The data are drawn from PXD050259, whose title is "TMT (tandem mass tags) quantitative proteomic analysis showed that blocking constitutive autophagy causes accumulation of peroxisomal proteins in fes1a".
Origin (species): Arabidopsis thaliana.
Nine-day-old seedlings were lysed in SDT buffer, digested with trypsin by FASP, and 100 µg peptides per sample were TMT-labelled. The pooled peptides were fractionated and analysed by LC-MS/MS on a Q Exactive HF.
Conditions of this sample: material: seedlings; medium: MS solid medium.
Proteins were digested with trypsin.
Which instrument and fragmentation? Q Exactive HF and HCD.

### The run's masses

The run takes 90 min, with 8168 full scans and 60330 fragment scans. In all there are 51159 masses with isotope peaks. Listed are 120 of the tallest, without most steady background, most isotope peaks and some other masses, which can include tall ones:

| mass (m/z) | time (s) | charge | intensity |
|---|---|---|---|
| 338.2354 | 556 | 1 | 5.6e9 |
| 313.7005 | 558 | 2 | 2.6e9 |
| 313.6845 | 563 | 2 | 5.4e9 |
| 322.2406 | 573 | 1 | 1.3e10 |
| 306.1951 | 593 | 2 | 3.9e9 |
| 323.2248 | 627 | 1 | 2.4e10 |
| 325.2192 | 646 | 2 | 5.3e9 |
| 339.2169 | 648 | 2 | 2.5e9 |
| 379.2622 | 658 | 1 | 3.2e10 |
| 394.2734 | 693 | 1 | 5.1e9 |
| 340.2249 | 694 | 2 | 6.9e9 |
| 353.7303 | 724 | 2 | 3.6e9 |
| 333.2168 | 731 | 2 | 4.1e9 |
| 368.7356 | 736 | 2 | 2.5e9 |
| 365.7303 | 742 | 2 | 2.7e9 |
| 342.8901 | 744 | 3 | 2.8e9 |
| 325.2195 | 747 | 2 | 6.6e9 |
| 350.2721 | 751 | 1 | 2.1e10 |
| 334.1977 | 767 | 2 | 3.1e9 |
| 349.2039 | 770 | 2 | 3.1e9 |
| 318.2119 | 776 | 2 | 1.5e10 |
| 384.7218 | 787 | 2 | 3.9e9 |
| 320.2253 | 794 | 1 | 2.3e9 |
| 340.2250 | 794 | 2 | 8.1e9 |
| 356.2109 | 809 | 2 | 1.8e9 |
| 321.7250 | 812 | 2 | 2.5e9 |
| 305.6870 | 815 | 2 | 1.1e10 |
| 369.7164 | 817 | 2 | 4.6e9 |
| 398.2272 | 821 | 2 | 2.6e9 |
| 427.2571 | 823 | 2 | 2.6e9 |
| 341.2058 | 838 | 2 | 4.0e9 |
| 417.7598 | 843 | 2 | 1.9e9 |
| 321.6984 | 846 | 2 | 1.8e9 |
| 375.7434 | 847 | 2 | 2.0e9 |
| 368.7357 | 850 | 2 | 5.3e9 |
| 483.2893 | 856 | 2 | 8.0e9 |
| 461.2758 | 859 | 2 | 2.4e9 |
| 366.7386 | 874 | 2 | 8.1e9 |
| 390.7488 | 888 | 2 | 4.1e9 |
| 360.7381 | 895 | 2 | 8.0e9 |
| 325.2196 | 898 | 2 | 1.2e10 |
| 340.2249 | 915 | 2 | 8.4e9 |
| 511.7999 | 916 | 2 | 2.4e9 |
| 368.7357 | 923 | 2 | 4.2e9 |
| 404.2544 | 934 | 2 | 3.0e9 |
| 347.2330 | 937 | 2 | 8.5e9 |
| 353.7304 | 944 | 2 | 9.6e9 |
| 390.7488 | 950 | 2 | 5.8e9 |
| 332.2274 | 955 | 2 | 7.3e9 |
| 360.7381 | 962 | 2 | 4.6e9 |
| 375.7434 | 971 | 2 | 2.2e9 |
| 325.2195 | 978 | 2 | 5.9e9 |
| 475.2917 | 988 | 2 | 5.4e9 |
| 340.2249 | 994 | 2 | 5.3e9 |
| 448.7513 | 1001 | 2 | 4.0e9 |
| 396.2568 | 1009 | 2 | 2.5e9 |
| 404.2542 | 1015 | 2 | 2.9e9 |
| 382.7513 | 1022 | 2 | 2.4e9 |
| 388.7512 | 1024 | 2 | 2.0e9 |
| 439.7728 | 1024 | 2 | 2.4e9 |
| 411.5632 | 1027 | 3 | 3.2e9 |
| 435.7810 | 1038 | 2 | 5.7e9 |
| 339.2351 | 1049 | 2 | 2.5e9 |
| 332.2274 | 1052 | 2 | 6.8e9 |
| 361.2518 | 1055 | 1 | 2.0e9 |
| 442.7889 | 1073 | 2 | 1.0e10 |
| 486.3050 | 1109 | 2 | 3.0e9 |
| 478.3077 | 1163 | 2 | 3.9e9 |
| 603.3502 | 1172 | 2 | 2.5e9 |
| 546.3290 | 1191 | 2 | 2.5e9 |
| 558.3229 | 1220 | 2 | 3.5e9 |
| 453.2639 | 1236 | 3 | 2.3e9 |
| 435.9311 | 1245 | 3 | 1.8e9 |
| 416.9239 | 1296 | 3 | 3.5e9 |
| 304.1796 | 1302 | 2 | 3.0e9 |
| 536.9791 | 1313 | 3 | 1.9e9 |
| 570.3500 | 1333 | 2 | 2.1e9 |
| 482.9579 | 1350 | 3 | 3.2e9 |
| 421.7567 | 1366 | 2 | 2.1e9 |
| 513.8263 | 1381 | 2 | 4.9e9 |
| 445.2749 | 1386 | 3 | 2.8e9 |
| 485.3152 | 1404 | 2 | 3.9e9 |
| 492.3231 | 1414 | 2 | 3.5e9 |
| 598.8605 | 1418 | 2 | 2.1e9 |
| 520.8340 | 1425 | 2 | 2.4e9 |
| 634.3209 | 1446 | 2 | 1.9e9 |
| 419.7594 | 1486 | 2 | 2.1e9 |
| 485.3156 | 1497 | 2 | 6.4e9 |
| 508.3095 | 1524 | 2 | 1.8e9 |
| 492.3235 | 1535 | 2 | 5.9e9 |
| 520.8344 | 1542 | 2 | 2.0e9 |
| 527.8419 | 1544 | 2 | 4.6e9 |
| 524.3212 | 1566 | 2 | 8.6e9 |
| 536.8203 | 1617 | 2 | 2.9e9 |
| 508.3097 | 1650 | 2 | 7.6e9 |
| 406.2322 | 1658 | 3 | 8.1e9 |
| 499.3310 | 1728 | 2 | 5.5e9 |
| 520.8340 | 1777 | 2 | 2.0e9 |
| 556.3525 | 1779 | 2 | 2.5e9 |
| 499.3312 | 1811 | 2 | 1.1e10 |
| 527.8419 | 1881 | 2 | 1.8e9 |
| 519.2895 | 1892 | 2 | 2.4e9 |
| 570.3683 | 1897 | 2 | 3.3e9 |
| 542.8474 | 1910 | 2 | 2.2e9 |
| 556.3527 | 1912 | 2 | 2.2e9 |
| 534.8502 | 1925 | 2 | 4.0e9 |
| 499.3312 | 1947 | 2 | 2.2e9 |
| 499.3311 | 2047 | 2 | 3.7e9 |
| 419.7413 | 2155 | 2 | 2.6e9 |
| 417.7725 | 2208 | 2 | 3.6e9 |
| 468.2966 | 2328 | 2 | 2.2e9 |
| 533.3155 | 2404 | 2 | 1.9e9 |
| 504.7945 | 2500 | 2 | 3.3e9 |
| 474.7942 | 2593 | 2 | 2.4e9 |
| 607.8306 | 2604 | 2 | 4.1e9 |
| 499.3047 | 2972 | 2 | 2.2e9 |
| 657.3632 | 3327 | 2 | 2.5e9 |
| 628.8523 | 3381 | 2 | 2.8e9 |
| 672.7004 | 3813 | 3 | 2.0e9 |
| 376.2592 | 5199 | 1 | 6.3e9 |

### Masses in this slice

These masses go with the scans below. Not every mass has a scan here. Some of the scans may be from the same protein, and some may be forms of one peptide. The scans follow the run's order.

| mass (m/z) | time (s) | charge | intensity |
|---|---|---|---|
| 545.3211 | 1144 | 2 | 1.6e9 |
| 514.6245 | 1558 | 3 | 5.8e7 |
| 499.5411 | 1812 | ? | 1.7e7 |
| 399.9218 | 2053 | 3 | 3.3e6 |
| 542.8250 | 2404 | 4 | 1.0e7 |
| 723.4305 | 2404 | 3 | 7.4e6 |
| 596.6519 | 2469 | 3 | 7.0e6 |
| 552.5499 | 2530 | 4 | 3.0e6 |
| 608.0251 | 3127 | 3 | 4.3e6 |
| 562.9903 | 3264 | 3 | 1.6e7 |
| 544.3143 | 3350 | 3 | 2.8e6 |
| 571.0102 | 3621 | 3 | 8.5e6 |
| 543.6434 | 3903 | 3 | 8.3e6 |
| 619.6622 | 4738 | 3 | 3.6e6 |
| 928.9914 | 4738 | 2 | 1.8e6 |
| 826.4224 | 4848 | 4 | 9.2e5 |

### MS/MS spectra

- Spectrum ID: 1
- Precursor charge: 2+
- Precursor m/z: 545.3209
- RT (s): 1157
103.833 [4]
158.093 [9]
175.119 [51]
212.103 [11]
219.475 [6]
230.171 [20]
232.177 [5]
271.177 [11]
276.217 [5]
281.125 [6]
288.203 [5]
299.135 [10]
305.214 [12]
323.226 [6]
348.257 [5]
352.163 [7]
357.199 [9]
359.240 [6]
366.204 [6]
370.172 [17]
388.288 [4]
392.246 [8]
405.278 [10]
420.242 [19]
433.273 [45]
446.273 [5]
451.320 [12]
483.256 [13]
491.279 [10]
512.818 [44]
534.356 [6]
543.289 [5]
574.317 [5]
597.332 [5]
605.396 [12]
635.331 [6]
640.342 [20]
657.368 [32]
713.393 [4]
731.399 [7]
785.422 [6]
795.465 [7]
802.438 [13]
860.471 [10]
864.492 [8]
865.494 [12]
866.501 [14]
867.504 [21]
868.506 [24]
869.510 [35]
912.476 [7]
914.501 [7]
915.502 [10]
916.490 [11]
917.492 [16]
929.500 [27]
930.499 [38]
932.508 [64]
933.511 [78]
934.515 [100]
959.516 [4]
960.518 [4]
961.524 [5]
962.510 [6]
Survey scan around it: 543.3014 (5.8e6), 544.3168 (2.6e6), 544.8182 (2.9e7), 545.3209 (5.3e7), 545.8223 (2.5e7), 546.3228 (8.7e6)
First choice: [TMTpro]-QPNSAIR [firm]
Source protein: Small ribosomal subunit protein uS12z (RPS23A, Q9SF35) (or a close relative)
Peak labels: 175.119: y1 | 433.273: b1 | 657.368: y6 | 640.342: y6-NH3 | 370.172: PNSA internal | 483.256: PNSAI internal | 802.438: b5 | 305.214: cleaved tag | 271.177: y2-NH3 | 299.135: PNS internal | 405.278: a1 | 158.093: y1-NH3 | 731.399: b4 | 281.125: PNS-H2O internal | 359.240: y3 | 446.273: y4 | 543.289: y5-NH3 | 288.203: y2 | 713.393: b4-H2O

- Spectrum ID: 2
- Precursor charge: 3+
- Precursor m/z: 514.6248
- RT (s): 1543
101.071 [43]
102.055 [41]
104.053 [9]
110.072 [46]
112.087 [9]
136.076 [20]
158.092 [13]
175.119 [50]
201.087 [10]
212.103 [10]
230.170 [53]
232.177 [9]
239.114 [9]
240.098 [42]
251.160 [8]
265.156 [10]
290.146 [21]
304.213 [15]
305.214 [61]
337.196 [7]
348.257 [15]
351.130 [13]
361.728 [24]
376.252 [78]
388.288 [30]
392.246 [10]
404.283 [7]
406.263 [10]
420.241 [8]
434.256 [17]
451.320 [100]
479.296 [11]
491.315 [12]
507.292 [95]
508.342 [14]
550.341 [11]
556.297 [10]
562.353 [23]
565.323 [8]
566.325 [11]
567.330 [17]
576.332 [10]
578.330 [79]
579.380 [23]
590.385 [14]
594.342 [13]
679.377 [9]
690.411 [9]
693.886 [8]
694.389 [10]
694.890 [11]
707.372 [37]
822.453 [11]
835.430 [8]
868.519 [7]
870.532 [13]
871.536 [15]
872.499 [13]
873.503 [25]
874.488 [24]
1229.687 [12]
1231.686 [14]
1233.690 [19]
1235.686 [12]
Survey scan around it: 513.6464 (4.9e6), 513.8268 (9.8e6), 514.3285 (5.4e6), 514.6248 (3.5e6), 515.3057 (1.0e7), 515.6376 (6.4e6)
First choice: [TMTpro]-AMAEQQQK[TMTpro] [firm]
Source protein: Glutamyl-tRNA reductase 1, chloroplastic (HEMA1, P42804)
Peak labels: 451.320: y1 | 507.292: b2 | 578.330: b3 | 376.252: b1 | 305.214: cleaved tag | 101.071: immonium Q | 102.055: immonium E | 707.372: b4 | 562.353: y2-NH3 | 579.380: y2 | 348.257: a1 | 479.296: a2 | 104.053: immonium M | 679.377: a4 | 690.411: y3-NH3 | 835.430: b5

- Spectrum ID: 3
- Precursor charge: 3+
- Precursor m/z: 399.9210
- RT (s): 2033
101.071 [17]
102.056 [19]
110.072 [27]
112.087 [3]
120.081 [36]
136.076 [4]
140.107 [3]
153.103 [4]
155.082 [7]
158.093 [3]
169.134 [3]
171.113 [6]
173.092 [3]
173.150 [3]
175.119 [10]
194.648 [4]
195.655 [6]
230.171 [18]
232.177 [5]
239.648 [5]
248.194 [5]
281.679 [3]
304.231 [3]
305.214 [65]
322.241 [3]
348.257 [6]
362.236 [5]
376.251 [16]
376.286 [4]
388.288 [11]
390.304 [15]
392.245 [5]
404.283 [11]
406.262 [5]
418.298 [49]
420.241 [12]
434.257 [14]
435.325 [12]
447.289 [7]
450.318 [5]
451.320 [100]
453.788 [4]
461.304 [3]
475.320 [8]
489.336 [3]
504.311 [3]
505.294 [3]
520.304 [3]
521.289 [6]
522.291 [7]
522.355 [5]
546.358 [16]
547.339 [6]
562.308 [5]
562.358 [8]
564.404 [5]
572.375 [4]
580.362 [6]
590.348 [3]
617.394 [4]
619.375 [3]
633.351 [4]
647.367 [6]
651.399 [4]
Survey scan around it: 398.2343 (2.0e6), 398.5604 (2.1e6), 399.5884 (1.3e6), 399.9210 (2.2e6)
First choice: [TMTpro]-IGSAGGK[TMTpro] [speculative]
Source protein: UDP-glucuronic acid decarboxylase 4 (UXS4, Q8S8T4), if the peptide is right
Peak labels: 451.320: y1 | 305.214: cleaved tag | 418.298: b1 | 390.304: a1 | 475.320: b2 | 562.358: b3 | 619.375: y4-NH3

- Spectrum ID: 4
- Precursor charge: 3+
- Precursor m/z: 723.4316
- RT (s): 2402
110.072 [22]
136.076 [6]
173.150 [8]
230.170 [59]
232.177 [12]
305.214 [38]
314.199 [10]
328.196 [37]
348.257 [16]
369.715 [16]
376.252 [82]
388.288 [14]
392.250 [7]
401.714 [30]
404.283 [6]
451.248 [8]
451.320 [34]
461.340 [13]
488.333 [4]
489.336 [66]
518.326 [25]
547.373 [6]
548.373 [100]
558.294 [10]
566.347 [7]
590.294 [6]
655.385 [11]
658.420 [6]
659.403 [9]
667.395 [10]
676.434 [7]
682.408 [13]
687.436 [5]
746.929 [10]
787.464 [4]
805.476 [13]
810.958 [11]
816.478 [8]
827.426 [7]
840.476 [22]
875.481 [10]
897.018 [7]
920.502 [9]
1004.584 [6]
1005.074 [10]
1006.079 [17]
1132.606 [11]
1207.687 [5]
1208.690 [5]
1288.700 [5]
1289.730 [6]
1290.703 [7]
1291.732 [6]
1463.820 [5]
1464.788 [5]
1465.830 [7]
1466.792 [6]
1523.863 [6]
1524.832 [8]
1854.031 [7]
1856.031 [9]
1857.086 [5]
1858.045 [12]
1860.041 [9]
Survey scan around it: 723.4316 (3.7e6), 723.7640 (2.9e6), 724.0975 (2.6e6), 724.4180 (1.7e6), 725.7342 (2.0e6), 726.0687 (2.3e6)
First choice: [TMTpro]-ALPTEK[TMTpro]DEQPK[TMTpro] [firm]
Source protein: Large ribosomal subunit protein eL20w (RPL18AD, Q8L7K0)
Peak labels: 548.373: y2 | 376.252: b1 | 489.336: b2 | 305.214: cleaved tag | 451.320: y1 | 840.476: y9++ | 348.257: a1 | 682.408: b7++ | 461.340: a2 | 805.476: y4 | 810.958: b9++ | 875.481: PTEK[TMTpro]D internal | 746.929: b8++ | 659.403: y3-NH3 | 920.502: y5 | 816.478: b5 | 897.018: y10++ | 676.434: y3 | 658.420: y3-H2O | 687.436: b4 | 787.464: y4-H2O

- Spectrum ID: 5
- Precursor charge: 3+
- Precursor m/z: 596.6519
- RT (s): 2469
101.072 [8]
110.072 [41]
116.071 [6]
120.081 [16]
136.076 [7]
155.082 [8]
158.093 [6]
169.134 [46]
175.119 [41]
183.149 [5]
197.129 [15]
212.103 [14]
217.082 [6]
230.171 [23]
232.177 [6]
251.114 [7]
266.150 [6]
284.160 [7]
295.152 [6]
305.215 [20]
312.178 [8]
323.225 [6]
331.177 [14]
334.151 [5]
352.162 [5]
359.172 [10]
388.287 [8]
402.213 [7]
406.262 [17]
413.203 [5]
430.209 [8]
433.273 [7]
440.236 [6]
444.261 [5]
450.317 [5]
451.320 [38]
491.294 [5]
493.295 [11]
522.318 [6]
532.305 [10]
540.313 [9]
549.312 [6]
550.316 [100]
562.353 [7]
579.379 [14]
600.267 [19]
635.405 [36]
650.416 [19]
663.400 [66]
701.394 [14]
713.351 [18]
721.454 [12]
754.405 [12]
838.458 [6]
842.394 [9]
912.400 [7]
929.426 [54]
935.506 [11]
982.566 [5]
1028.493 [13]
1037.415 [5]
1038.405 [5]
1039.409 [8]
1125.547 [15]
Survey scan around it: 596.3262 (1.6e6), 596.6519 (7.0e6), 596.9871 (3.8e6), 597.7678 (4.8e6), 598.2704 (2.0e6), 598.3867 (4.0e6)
First choice: [TMTpro]-TSGIPVSEIC[Carbamidomethyl]QHR [firm]
Source protein: Glutamyl-tRNA reductase 1, chloroplastic (HEMA1, P42804) (or a close relative)
Peak labels: 550.316: b3 | 663.400: b4 | 929.426: y7 | 169.134: PV-CO internal | 110.072: immonium H | 175.119: y1 | 635.405: a4 | 305.215: cleaved tag | 600.267: y4 | 713.351: y5 | 406.262: b1 | 197.129: PV internal | 1125.547: y9 | 1028.493: y8 | 493.295: b2 | 532.305: b3-H2O | 842.394: y6 | 101.072: immonium Q | 312.178: y2 | 284.160: PVS internal | 912.400: y7-NH3 | 522.318: a3 | 440.236: y3 | 266.150: PVS-H2O internal | 295.152: y2-NH3 | 158.093: y1-NH3 | 217.082: SE internal | 413.203: PVSE internal

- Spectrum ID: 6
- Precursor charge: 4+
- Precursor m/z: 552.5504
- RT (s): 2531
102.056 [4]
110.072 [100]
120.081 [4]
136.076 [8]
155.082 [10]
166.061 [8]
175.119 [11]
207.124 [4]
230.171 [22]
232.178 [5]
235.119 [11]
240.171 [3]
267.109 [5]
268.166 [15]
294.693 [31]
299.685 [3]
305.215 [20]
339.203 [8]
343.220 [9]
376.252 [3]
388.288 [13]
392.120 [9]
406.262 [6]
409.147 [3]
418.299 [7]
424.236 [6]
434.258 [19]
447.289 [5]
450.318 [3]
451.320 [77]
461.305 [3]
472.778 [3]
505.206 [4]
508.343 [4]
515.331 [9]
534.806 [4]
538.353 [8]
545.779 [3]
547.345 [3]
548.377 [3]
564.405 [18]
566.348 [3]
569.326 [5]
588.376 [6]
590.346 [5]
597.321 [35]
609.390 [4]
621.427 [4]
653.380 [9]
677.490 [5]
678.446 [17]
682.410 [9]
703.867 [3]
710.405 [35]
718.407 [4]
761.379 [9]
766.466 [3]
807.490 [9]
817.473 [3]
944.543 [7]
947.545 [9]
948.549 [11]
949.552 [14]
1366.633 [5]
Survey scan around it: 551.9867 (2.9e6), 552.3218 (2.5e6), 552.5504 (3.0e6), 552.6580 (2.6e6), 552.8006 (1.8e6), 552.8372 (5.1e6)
First choice: [TMTpro]-IEFRPNTEDDPHK[TMTpro] picked at isotope +1 [firm]
Source protein: UDP-glucuronic acid decarboxylase 4 (UXS4, Q8S8T4) (or a close relative)
Peak labels: 110.072: immonium H | 451.320: y1 | 294.693: y2++ | 305.215: cleaved tag | 343.220: y3++ | 761.379: b10++ | 418.299: b1 | 588.376: y2 | 120.081: immonium F | 102.056: immonium E | 547.345: b2 | 703.867: b9++

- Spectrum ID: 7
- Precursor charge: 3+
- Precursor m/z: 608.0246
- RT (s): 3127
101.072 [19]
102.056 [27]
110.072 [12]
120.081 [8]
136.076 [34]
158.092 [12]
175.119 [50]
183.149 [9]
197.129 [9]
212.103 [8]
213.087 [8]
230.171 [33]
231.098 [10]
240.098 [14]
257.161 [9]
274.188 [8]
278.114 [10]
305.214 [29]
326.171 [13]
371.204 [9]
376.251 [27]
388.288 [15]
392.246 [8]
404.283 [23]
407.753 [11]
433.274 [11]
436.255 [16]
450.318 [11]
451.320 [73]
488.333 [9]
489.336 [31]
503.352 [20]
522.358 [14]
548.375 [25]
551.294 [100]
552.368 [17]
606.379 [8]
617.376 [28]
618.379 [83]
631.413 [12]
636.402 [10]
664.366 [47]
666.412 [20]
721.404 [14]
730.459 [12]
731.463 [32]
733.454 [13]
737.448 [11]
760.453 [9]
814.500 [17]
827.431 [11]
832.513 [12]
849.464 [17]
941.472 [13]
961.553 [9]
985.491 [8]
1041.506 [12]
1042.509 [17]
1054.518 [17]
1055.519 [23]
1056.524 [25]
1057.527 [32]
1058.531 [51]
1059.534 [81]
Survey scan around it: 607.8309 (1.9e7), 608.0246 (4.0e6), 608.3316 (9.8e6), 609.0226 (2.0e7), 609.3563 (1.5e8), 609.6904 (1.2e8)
First choice: [TMTpro]-VVQETIDPNAK[TMTpro] [good]
Source protein: UDP-glucuronic acid decarboxylase 4 (UXS4, Q8S8T4)
Peak labels: 451.320: y1 | 305.214: cleaved tag | 102.056: immonium E | 404.283: b1 | 503.352: b2 | 101.072: immonium Q | 522.358: y2 | 733.454: y4 | 631.413: b3 | 636.402: y3 | 760.453: b4
Probably co-isolated: [TMTpro]-MLDYNVR, 2+, precursor 607.83. Ions: 175.119: y1 | 274.188: y2 | 551.294: y4 | 664.366: b3 | 827.431: b4 | 941.472: b5

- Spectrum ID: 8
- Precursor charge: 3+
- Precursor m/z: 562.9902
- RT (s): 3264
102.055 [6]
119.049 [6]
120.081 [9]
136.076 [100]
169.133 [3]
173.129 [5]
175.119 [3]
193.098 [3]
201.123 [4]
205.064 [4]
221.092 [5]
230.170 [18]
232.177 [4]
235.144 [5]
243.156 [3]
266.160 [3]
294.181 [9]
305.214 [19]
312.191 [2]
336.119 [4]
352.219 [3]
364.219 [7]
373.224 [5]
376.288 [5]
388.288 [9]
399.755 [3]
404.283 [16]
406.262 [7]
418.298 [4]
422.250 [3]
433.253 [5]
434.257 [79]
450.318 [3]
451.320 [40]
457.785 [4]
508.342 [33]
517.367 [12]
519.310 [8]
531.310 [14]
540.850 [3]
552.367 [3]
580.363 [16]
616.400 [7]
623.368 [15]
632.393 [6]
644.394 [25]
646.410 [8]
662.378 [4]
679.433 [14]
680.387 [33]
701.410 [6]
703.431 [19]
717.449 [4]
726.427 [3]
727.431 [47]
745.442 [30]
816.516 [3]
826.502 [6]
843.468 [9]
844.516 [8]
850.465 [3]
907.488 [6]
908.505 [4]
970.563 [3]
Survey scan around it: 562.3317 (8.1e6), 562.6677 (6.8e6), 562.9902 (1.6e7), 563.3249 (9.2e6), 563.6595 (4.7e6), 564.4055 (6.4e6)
First choice: [TMTpro]-EPLTVYGDGK[TMTpro] [firm]
Source protein: UDP-glucuronic acid decarboxylase 4 (UXS4, Q8S8T4) (or a close relative)
Peak labels: 136.076: immonium Y | 434.257: b1 | 727.431: b4-H2O | 451.320: y1 | 680.387: y4 | 508.342: y2 | 745.442: b4 | 644.394: b3 | 305.214: cleaved tag | 623.368: y3 | 531.310: b2 | 844.516: b5 | 616.400: a3 | 406.262: a1 | 102.055: immonium E | 826.502: b5-H2O | 221.092: YG internal | 173.129: TV-CO internal | 662.378: y4-H2O | 201.123: TV internal | 336.119: YGD internal | 717.449: a4 | 193.098: YG-CO internal | 816.516: a5 | 312.191: y3++
Probably co-isolated: [TMTpro]-VLEGM[Oxidation]GVVEK[TMTpro], 3+, precursor 562.34. Ions: 517.367: b2 | 580.363: y2 | 646.410: b3 | 679.433: y3 | 703.431: b4 | 850.465: b5 | 907.488: b6

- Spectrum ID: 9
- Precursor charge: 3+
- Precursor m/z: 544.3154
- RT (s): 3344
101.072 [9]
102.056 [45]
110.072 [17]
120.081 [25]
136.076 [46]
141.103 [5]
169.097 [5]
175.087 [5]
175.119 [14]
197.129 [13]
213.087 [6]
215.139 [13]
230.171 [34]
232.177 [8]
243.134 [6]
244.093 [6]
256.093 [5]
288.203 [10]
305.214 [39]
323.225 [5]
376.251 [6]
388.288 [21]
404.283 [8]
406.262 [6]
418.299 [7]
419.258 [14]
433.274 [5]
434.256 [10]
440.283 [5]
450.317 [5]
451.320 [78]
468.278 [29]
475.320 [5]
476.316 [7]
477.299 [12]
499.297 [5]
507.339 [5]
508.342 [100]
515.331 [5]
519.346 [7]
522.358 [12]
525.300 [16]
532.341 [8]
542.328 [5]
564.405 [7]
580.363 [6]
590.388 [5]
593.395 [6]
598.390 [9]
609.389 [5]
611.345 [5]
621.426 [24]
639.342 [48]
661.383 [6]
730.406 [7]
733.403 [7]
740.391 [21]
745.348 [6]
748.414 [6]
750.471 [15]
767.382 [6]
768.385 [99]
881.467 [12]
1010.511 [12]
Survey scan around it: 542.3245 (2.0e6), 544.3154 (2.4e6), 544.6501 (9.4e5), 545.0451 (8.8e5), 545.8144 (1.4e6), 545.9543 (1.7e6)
First choice: [TMTpro]-YGNEIEIGK[TMTpro] [firm]
Source protein: Aldo-keto reductase family 4 member C11 (AKR4C11, Q9M338)
Peak labels: 508.342: y2 | 768.385: b4 | 451.320: y1 | 639.342: b3 | 136.076: immonium Y | 102.056: immonium E | 305.214: cleaved tag | 468.278: b1 | 621.426: y3 | 740.391: a4 | 525.300: b2 | 750.471: y4 | 215.139: EI-CO internal | 1010.511: b6 | 881.467: b5 | 243.134: EI internal | 244.093: NE internal | 611.345: a3 | 440.283: a1

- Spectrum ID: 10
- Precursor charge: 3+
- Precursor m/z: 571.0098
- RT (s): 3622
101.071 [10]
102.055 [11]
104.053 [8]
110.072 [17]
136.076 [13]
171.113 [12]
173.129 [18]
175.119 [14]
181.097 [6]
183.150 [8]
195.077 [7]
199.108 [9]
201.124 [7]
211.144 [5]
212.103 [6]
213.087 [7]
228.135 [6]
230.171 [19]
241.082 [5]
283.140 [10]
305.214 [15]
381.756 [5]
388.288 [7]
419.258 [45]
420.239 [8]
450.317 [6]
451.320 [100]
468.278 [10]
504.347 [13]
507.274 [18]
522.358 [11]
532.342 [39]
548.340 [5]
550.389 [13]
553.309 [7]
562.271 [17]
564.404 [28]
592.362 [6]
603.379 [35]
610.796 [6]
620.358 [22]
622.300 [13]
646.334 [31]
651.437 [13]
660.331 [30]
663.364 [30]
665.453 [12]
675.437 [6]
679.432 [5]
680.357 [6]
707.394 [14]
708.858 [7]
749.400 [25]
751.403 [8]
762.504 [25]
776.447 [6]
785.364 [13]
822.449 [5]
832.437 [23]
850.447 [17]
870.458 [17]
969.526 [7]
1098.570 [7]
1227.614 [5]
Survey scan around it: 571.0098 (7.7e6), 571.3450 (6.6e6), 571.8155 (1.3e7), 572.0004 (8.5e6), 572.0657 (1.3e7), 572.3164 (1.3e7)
First choice: [TMTpro]-DSLETVPTIK[TMTpro] [firm]
Source protein: Glutamyl-tRNA reductase 1, chloroplastic (HEMA1, P42804) (or a close relative)
Peak labels: 451.320: y1 | 564.404: y2 | 749.400: b4 | 762.504: y4 | 832.437: b5-H2O | 620.358: b3 | 507.274: b2 | 850.447: b5 | 305.214: cleaved tag | 665.453: y3 | 102.055: immonium E | 420.239: b1 | 592.362: a3 | 822.449: a5 | 381.756: y4++
Probably co-isolated: [TMTpro]-SVGDLTSADLK[TMTpro], 3+, precursor 572.00. Ions: 548.340: b3 | 663.364: b4 | 679.432: y3 | 776.447: b5

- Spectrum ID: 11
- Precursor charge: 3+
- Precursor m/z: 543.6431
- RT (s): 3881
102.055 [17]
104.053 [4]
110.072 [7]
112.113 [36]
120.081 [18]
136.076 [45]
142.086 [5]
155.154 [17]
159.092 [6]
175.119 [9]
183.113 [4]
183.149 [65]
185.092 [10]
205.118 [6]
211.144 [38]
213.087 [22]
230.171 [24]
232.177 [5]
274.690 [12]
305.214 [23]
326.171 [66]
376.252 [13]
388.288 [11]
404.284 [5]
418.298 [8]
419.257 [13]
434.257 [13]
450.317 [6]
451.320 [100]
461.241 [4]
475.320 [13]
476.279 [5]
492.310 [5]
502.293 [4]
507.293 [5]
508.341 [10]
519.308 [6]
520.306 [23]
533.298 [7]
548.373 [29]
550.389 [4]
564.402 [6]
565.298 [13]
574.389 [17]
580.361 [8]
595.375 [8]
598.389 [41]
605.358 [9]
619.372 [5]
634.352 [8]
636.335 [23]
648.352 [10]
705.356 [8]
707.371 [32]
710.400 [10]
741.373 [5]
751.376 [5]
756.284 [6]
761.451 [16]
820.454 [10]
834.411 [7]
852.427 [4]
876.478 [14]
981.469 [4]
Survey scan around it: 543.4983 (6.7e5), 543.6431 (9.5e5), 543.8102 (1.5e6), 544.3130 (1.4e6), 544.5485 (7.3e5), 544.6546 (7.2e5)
First choice: [TMTpro]-AMEALVDSGK[TMTpro] [firm]
Source protein: Aldo-keto reductase family 4 member C11 (AKR4C11, Q9M338)
Peak labels: 451.320: y1 | 707.371: b4 | 305.214: cleaved tag | 636.335: b3 | 102.055: immonium E | 376.252: b1 | 710.400: y4 | 508.341: y2 | 820.454: b5 | 595.375: y3 | 507.293: b2 | 104.053: immonium M

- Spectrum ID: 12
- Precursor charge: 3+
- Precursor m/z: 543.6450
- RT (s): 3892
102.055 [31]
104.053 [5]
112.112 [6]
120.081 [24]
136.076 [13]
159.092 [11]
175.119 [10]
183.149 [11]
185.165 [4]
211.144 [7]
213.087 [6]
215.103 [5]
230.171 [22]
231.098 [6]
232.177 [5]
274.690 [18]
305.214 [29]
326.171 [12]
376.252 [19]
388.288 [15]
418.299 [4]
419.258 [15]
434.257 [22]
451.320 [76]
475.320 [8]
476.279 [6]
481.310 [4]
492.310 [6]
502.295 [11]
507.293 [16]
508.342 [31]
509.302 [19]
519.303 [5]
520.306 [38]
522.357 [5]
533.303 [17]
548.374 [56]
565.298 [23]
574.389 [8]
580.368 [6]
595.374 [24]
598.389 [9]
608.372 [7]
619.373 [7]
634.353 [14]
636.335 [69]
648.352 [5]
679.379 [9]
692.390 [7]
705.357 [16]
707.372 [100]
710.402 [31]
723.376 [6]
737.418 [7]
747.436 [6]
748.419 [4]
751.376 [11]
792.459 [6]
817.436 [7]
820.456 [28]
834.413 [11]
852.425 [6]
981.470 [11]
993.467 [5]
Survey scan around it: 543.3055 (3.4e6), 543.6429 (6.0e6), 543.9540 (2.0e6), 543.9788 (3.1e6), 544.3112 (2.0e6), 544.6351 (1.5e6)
The same precursor as scan 11 and at about the same time. The peaks in common include scan 11's b2, b3, b4, b5, y1, y2, y3 and y4.
First choice: [TMTpro]-AMEALVDSGK[TMTpro] [firm]
Source protein: Aldo-keto reductase family 4 member C11 (AKR4C11, Q9M338)
Peak labels: 707.372: b4 | 451.320: y1 | 636.335: b3 | 102.055: immonium E | 508.342: y2 | 710.402: y4 | 305.214: cleaved tag | 820.456: b5 | 595.374: y3 | 376.252: b1 | 507.293: b2 | 679.379: a4 | 692.390: y4-H2O | 792.459: a5 | 104.053: immonium M

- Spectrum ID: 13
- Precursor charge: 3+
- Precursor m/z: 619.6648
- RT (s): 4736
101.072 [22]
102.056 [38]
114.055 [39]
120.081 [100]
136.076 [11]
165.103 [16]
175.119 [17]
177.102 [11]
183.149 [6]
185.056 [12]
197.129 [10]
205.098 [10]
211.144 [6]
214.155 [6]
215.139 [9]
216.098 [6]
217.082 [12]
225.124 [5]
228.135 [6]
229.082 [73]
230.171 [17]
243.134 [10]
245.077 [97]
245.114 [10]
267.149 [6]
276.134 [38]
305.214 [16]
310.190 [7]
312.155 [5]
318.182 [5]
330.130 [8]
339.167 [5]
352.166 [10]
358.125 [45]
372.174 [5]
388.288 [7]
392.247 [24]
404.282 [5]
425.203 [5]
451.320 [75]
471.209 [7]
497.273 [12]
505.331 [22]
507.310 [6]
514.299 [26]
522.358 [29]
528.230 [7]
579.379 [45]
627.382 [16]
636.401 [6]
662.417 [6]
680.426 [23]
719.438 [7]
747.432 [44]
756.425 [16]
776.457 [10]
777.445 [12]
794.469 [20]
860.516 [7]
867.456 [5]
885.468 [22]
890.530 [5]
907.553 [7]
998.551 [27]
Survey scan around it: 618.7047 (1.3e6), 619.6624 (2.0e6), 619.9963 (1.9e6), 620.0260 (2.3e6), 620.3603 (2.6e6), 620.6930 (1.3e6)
First choice: [Acetyl]-ADEIGFFQLNTGAK[TMTpro] [firm]
Source protein: Aldo-keto reductase family 4 member C11 (AKR4C11, Q9M338)
Peak labels: 120.081: immonium F | 245.077: DE internal | 451.320: y1 | 229.082: b2 | 358.125: b3 | 579.379: y3 | 114.055: b1 | 276.134: FQ internal | 102.056: immonium E | 522.358: y2 | 680.426: y4 | 505.331: y2-NH3 | 101.072: immonium Q | 794.469: y5 | 305.214: cleaved tag | 777.445: y5-NH3 | 217.082: DE-CO internal | 177.102: GF-CO internal | 776.457: y5-H2O | 205.098: GF internal | 352.166: GFF internal | 243.134: EI internal | 215.139: EI-CO internal | 330.130: a3 | 907.553: y6 | 528.230: b5 | 471.209: b4 | 216.098: NT internal | 228.135: LN internal | 662.417: y4-H2O | 318.182: IGF internal | 890.530: y6-NH3 | 225.124: EI-H2O internal
Probably co-isolated: [TMTpro]-SLNQILEEIPLER, 3+, precursor 620.03. Ions: 175.119: y1 | 514.299: y4 | 627.382: y5 | 747.432: b4 | 756.425: y6 | 860.516: b5 | 885.468: y7 | 998.551: y8

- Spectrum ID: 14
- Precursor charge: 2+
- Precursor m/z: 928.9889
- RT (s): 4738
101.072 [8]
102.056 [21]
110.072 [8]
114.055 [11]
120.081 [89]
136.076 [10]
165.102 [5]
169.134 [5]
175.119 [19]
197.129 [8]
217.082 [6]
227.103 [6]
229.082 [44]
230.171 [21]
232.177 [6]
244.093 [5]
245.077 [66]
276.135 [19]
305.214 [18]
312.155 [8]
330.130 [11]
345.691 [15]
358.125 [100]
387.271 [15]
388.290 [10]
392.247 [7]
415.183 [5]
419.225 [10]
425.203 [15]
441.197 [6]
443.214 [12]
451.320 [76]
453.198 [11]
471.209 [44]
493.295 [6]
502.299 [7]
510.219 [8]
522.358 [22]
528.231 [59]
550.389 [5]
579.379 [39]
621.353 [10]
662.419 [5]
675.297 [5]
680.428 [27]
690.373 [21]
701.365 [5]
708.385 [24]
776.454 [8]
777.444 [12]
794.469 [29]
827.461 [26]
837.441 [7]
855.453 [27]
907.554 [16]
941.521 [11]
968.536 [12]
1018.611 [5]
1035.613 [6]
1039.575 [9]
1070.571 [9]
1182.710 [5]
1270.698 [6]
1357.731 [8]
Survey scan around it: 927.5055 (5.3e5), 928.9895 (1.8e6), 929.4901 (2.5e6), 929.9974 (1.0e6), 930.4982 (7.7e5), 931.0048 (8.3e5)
The same neutral mass as scan 13, in a different charge state and at about the same time. Shared peaks include that scan's b4, b5, y1, y2, y3, y4, y5 and y6.
First choice: [Acetyl]-ADEIGFFQLNTGAK[TMTpro] [firm]
Source protein: Aldo-keto reductase family 4 member C11 (AKR4C11, Q9M338)
Peak labels: 358.125: b3 | 120.081: immonium F | 451.320: y1 | 245.077: DE internal | 528.231: b5 | 229.082: b2 | 471.209: b4 | 579.379: y3 | 794.469: y5 | 680.428: y4 | 522.358: y2 | 102.056: immonium E | 276.135: FQ internal | 305.214: cleaved tag | 907.554: y6 | 777.444: y5-NH3 | 443.214: a4 | 453.198: b4-H2O | 330.130: a3 | 114.055: b1 | 776.454: y5-H2O | 510.219: b5-H2O | 101.072: immonium Q | 1035.613: y7 | 217.082: DE-CO internal | 675.297: b6 | 415.183: DEIG internal | 662.419: y4-H2O

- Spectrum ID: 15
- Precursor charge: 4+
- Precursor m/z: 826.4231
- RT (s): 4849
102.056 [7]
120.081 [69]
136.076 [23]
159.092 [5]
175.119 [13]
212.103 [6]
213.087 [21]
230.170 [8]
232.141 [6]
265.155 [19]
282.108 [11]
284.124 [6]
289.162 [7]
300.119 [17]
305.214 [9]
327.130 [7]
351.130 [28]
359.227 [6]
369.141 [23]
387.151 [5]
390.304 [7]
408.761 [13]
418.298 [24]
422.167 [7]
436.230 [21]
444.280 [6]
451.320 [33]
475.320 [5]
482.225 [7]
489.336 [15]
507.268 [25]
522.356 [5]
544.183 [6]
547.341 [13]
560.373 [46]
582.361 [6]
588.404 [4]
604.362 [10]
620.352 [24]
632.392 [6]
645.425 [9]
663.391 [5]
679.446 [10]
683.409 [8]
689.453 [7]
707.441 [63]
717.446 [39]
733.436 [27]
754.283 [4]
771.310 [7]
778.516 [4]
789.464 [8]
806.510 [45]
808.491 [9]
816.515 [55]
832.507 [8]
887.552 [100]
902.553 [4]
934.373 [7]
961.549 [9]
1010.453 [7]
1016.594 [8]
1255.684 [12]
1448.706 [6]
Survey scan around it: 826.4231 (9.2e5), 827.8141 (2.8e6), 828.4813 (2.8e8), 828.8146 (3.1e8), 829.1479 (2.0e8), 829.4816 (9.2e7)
First choice: [TMTpro]-IAAFVPNDGC[Carbamidomethyl]LNYIEENDEVLIAGFGR picked at isotope +2 [good]
Source protein: Small ribosomal subunit protein uS12z (RPS23A, Q9SF35) (or a close relative)
Peak labels: 120.081: immonium F | 707.441: b4 | 560.373: b3 | 806.510: b5 | 733.436: y7 | 507.268: y5 | 418.298: b1 | 620.352: y6 | 136.076: immonium Y | 436.230: y4 | 489.336: b2 | 175.119: y1 | 679.446: a4 | 305.214: cleaved tag | 961.549: y9 | 832.507: y8 | 390.304: a1 | 102.056: immonium E | 327.130: PND internal | 212.103: PN internal | 232.141: y2 | 544.183: PNDGC[Carbamidomethyl] internal | 1448.706: y13 | 778.516: a5

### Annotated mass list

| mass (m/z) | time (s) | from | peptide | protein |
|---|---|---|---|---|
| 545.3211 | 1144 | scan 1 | [TMTpro]-QPNSAIR | RPS23A (or a close relative) |
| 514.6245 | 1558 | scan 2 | [TMTpro]-AMAEQQQK[TMTpro] | HEMA1 |
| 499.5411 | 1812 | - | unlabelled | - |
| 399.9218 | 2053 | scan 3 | [TMTpro]-IGSAGGK[TMTpro] (only a guess) | UXS4, if the peptide is right |
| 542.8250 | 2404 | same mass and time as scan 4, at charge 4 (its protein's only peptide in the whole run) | [TMTpro]-ALPTEK[TMTpro]DEQPK[TMTpro] | RPL18AD (rests on one peptide) |
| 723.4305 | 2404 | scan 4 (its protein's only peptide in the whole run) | [TMTpro]-ALPTEK[TMTpro]DEQPK[TMTpro] | RPL18AD (rests on one peptide) |
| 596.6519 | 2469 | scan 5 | [TMTpro]-TSGIPVSEIC[Carbamidomethyl]QHR | HEMA1 (or a close relative) |
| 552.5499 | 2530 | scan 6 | [TMTpro]-IEFRPNTEDDPHK[TMTpro] picked at isotope +1 | UXS4 (or a close relative) |
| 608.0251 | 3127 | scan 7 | [TMTpro]-VVQETIDPNAK[TMTpro] | UXS4 |
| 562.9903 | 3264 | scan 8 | [TMTpro]-EPLTVYGDGK[TMTpro] | UXS4 (or a close relative) |
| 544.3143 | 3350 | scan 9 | [TMTpro]-YGNEIEIGK[TMTpro] | AKR4C11 |
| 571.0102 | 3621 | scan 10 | [TMTpro]-DSLETVPTIK[TMTpro] | HEMA1 (or a close relative) |
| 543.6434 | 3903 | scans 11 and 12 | [TMTpro]-AMEALVDSGK[TMTpro] | AKR4C11 |
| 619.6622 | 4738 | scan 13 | [Acetyl]-ADEIGFFQLNTGAK[TMTpro] | AKR4C11 |
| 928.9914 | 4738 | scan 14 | [Acetyl]-ADEIGFFQLNTGAK[TMTpro] | AKR4C11 |
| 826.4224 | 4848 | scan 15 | [TMTpro]-IAAFVPNDGC[Carbamidomethyl]LNYIEENDEVLIAGFGR picked at isotope +2 | RPS23A (or a close relative) |

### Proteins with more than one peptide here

- Scans 1 and 15: 2 peptides of Small ribosomal subunit protein uS12z (RPS23A, Q9SF35). These scans cover residues 60-66 and 80-106 of its 142 residues. Each could also come from a close relative.
- Scans 2, 5 and 10: 3 peptides of Glutamyl-tRNA reductase 1, chloroplastic (HEMA1, P42804). These scans cover residues 170-182, 438-447 and 536-543 of its 543 residues. 2 of the peptides could also come from a close relative.
- Scans 6, 7 and 8: 3 peptides of UDP-glucuronic acid decarboxylase 4 (UXS4, Q8S8T4). These scans cover residues 317-326 and 369-392 of its 443 residues. 2 of the peptides could also come from a close relative. Scan 3 may belong here too.
- Scans 9, 11, 12, 13 and 14: 3 peptides of Aldo-keto reductase family 4 member C11 (AKR4C11, Q9M338). These scans cover residues 2-15, 52-60 and 142-151 of its 315 residues.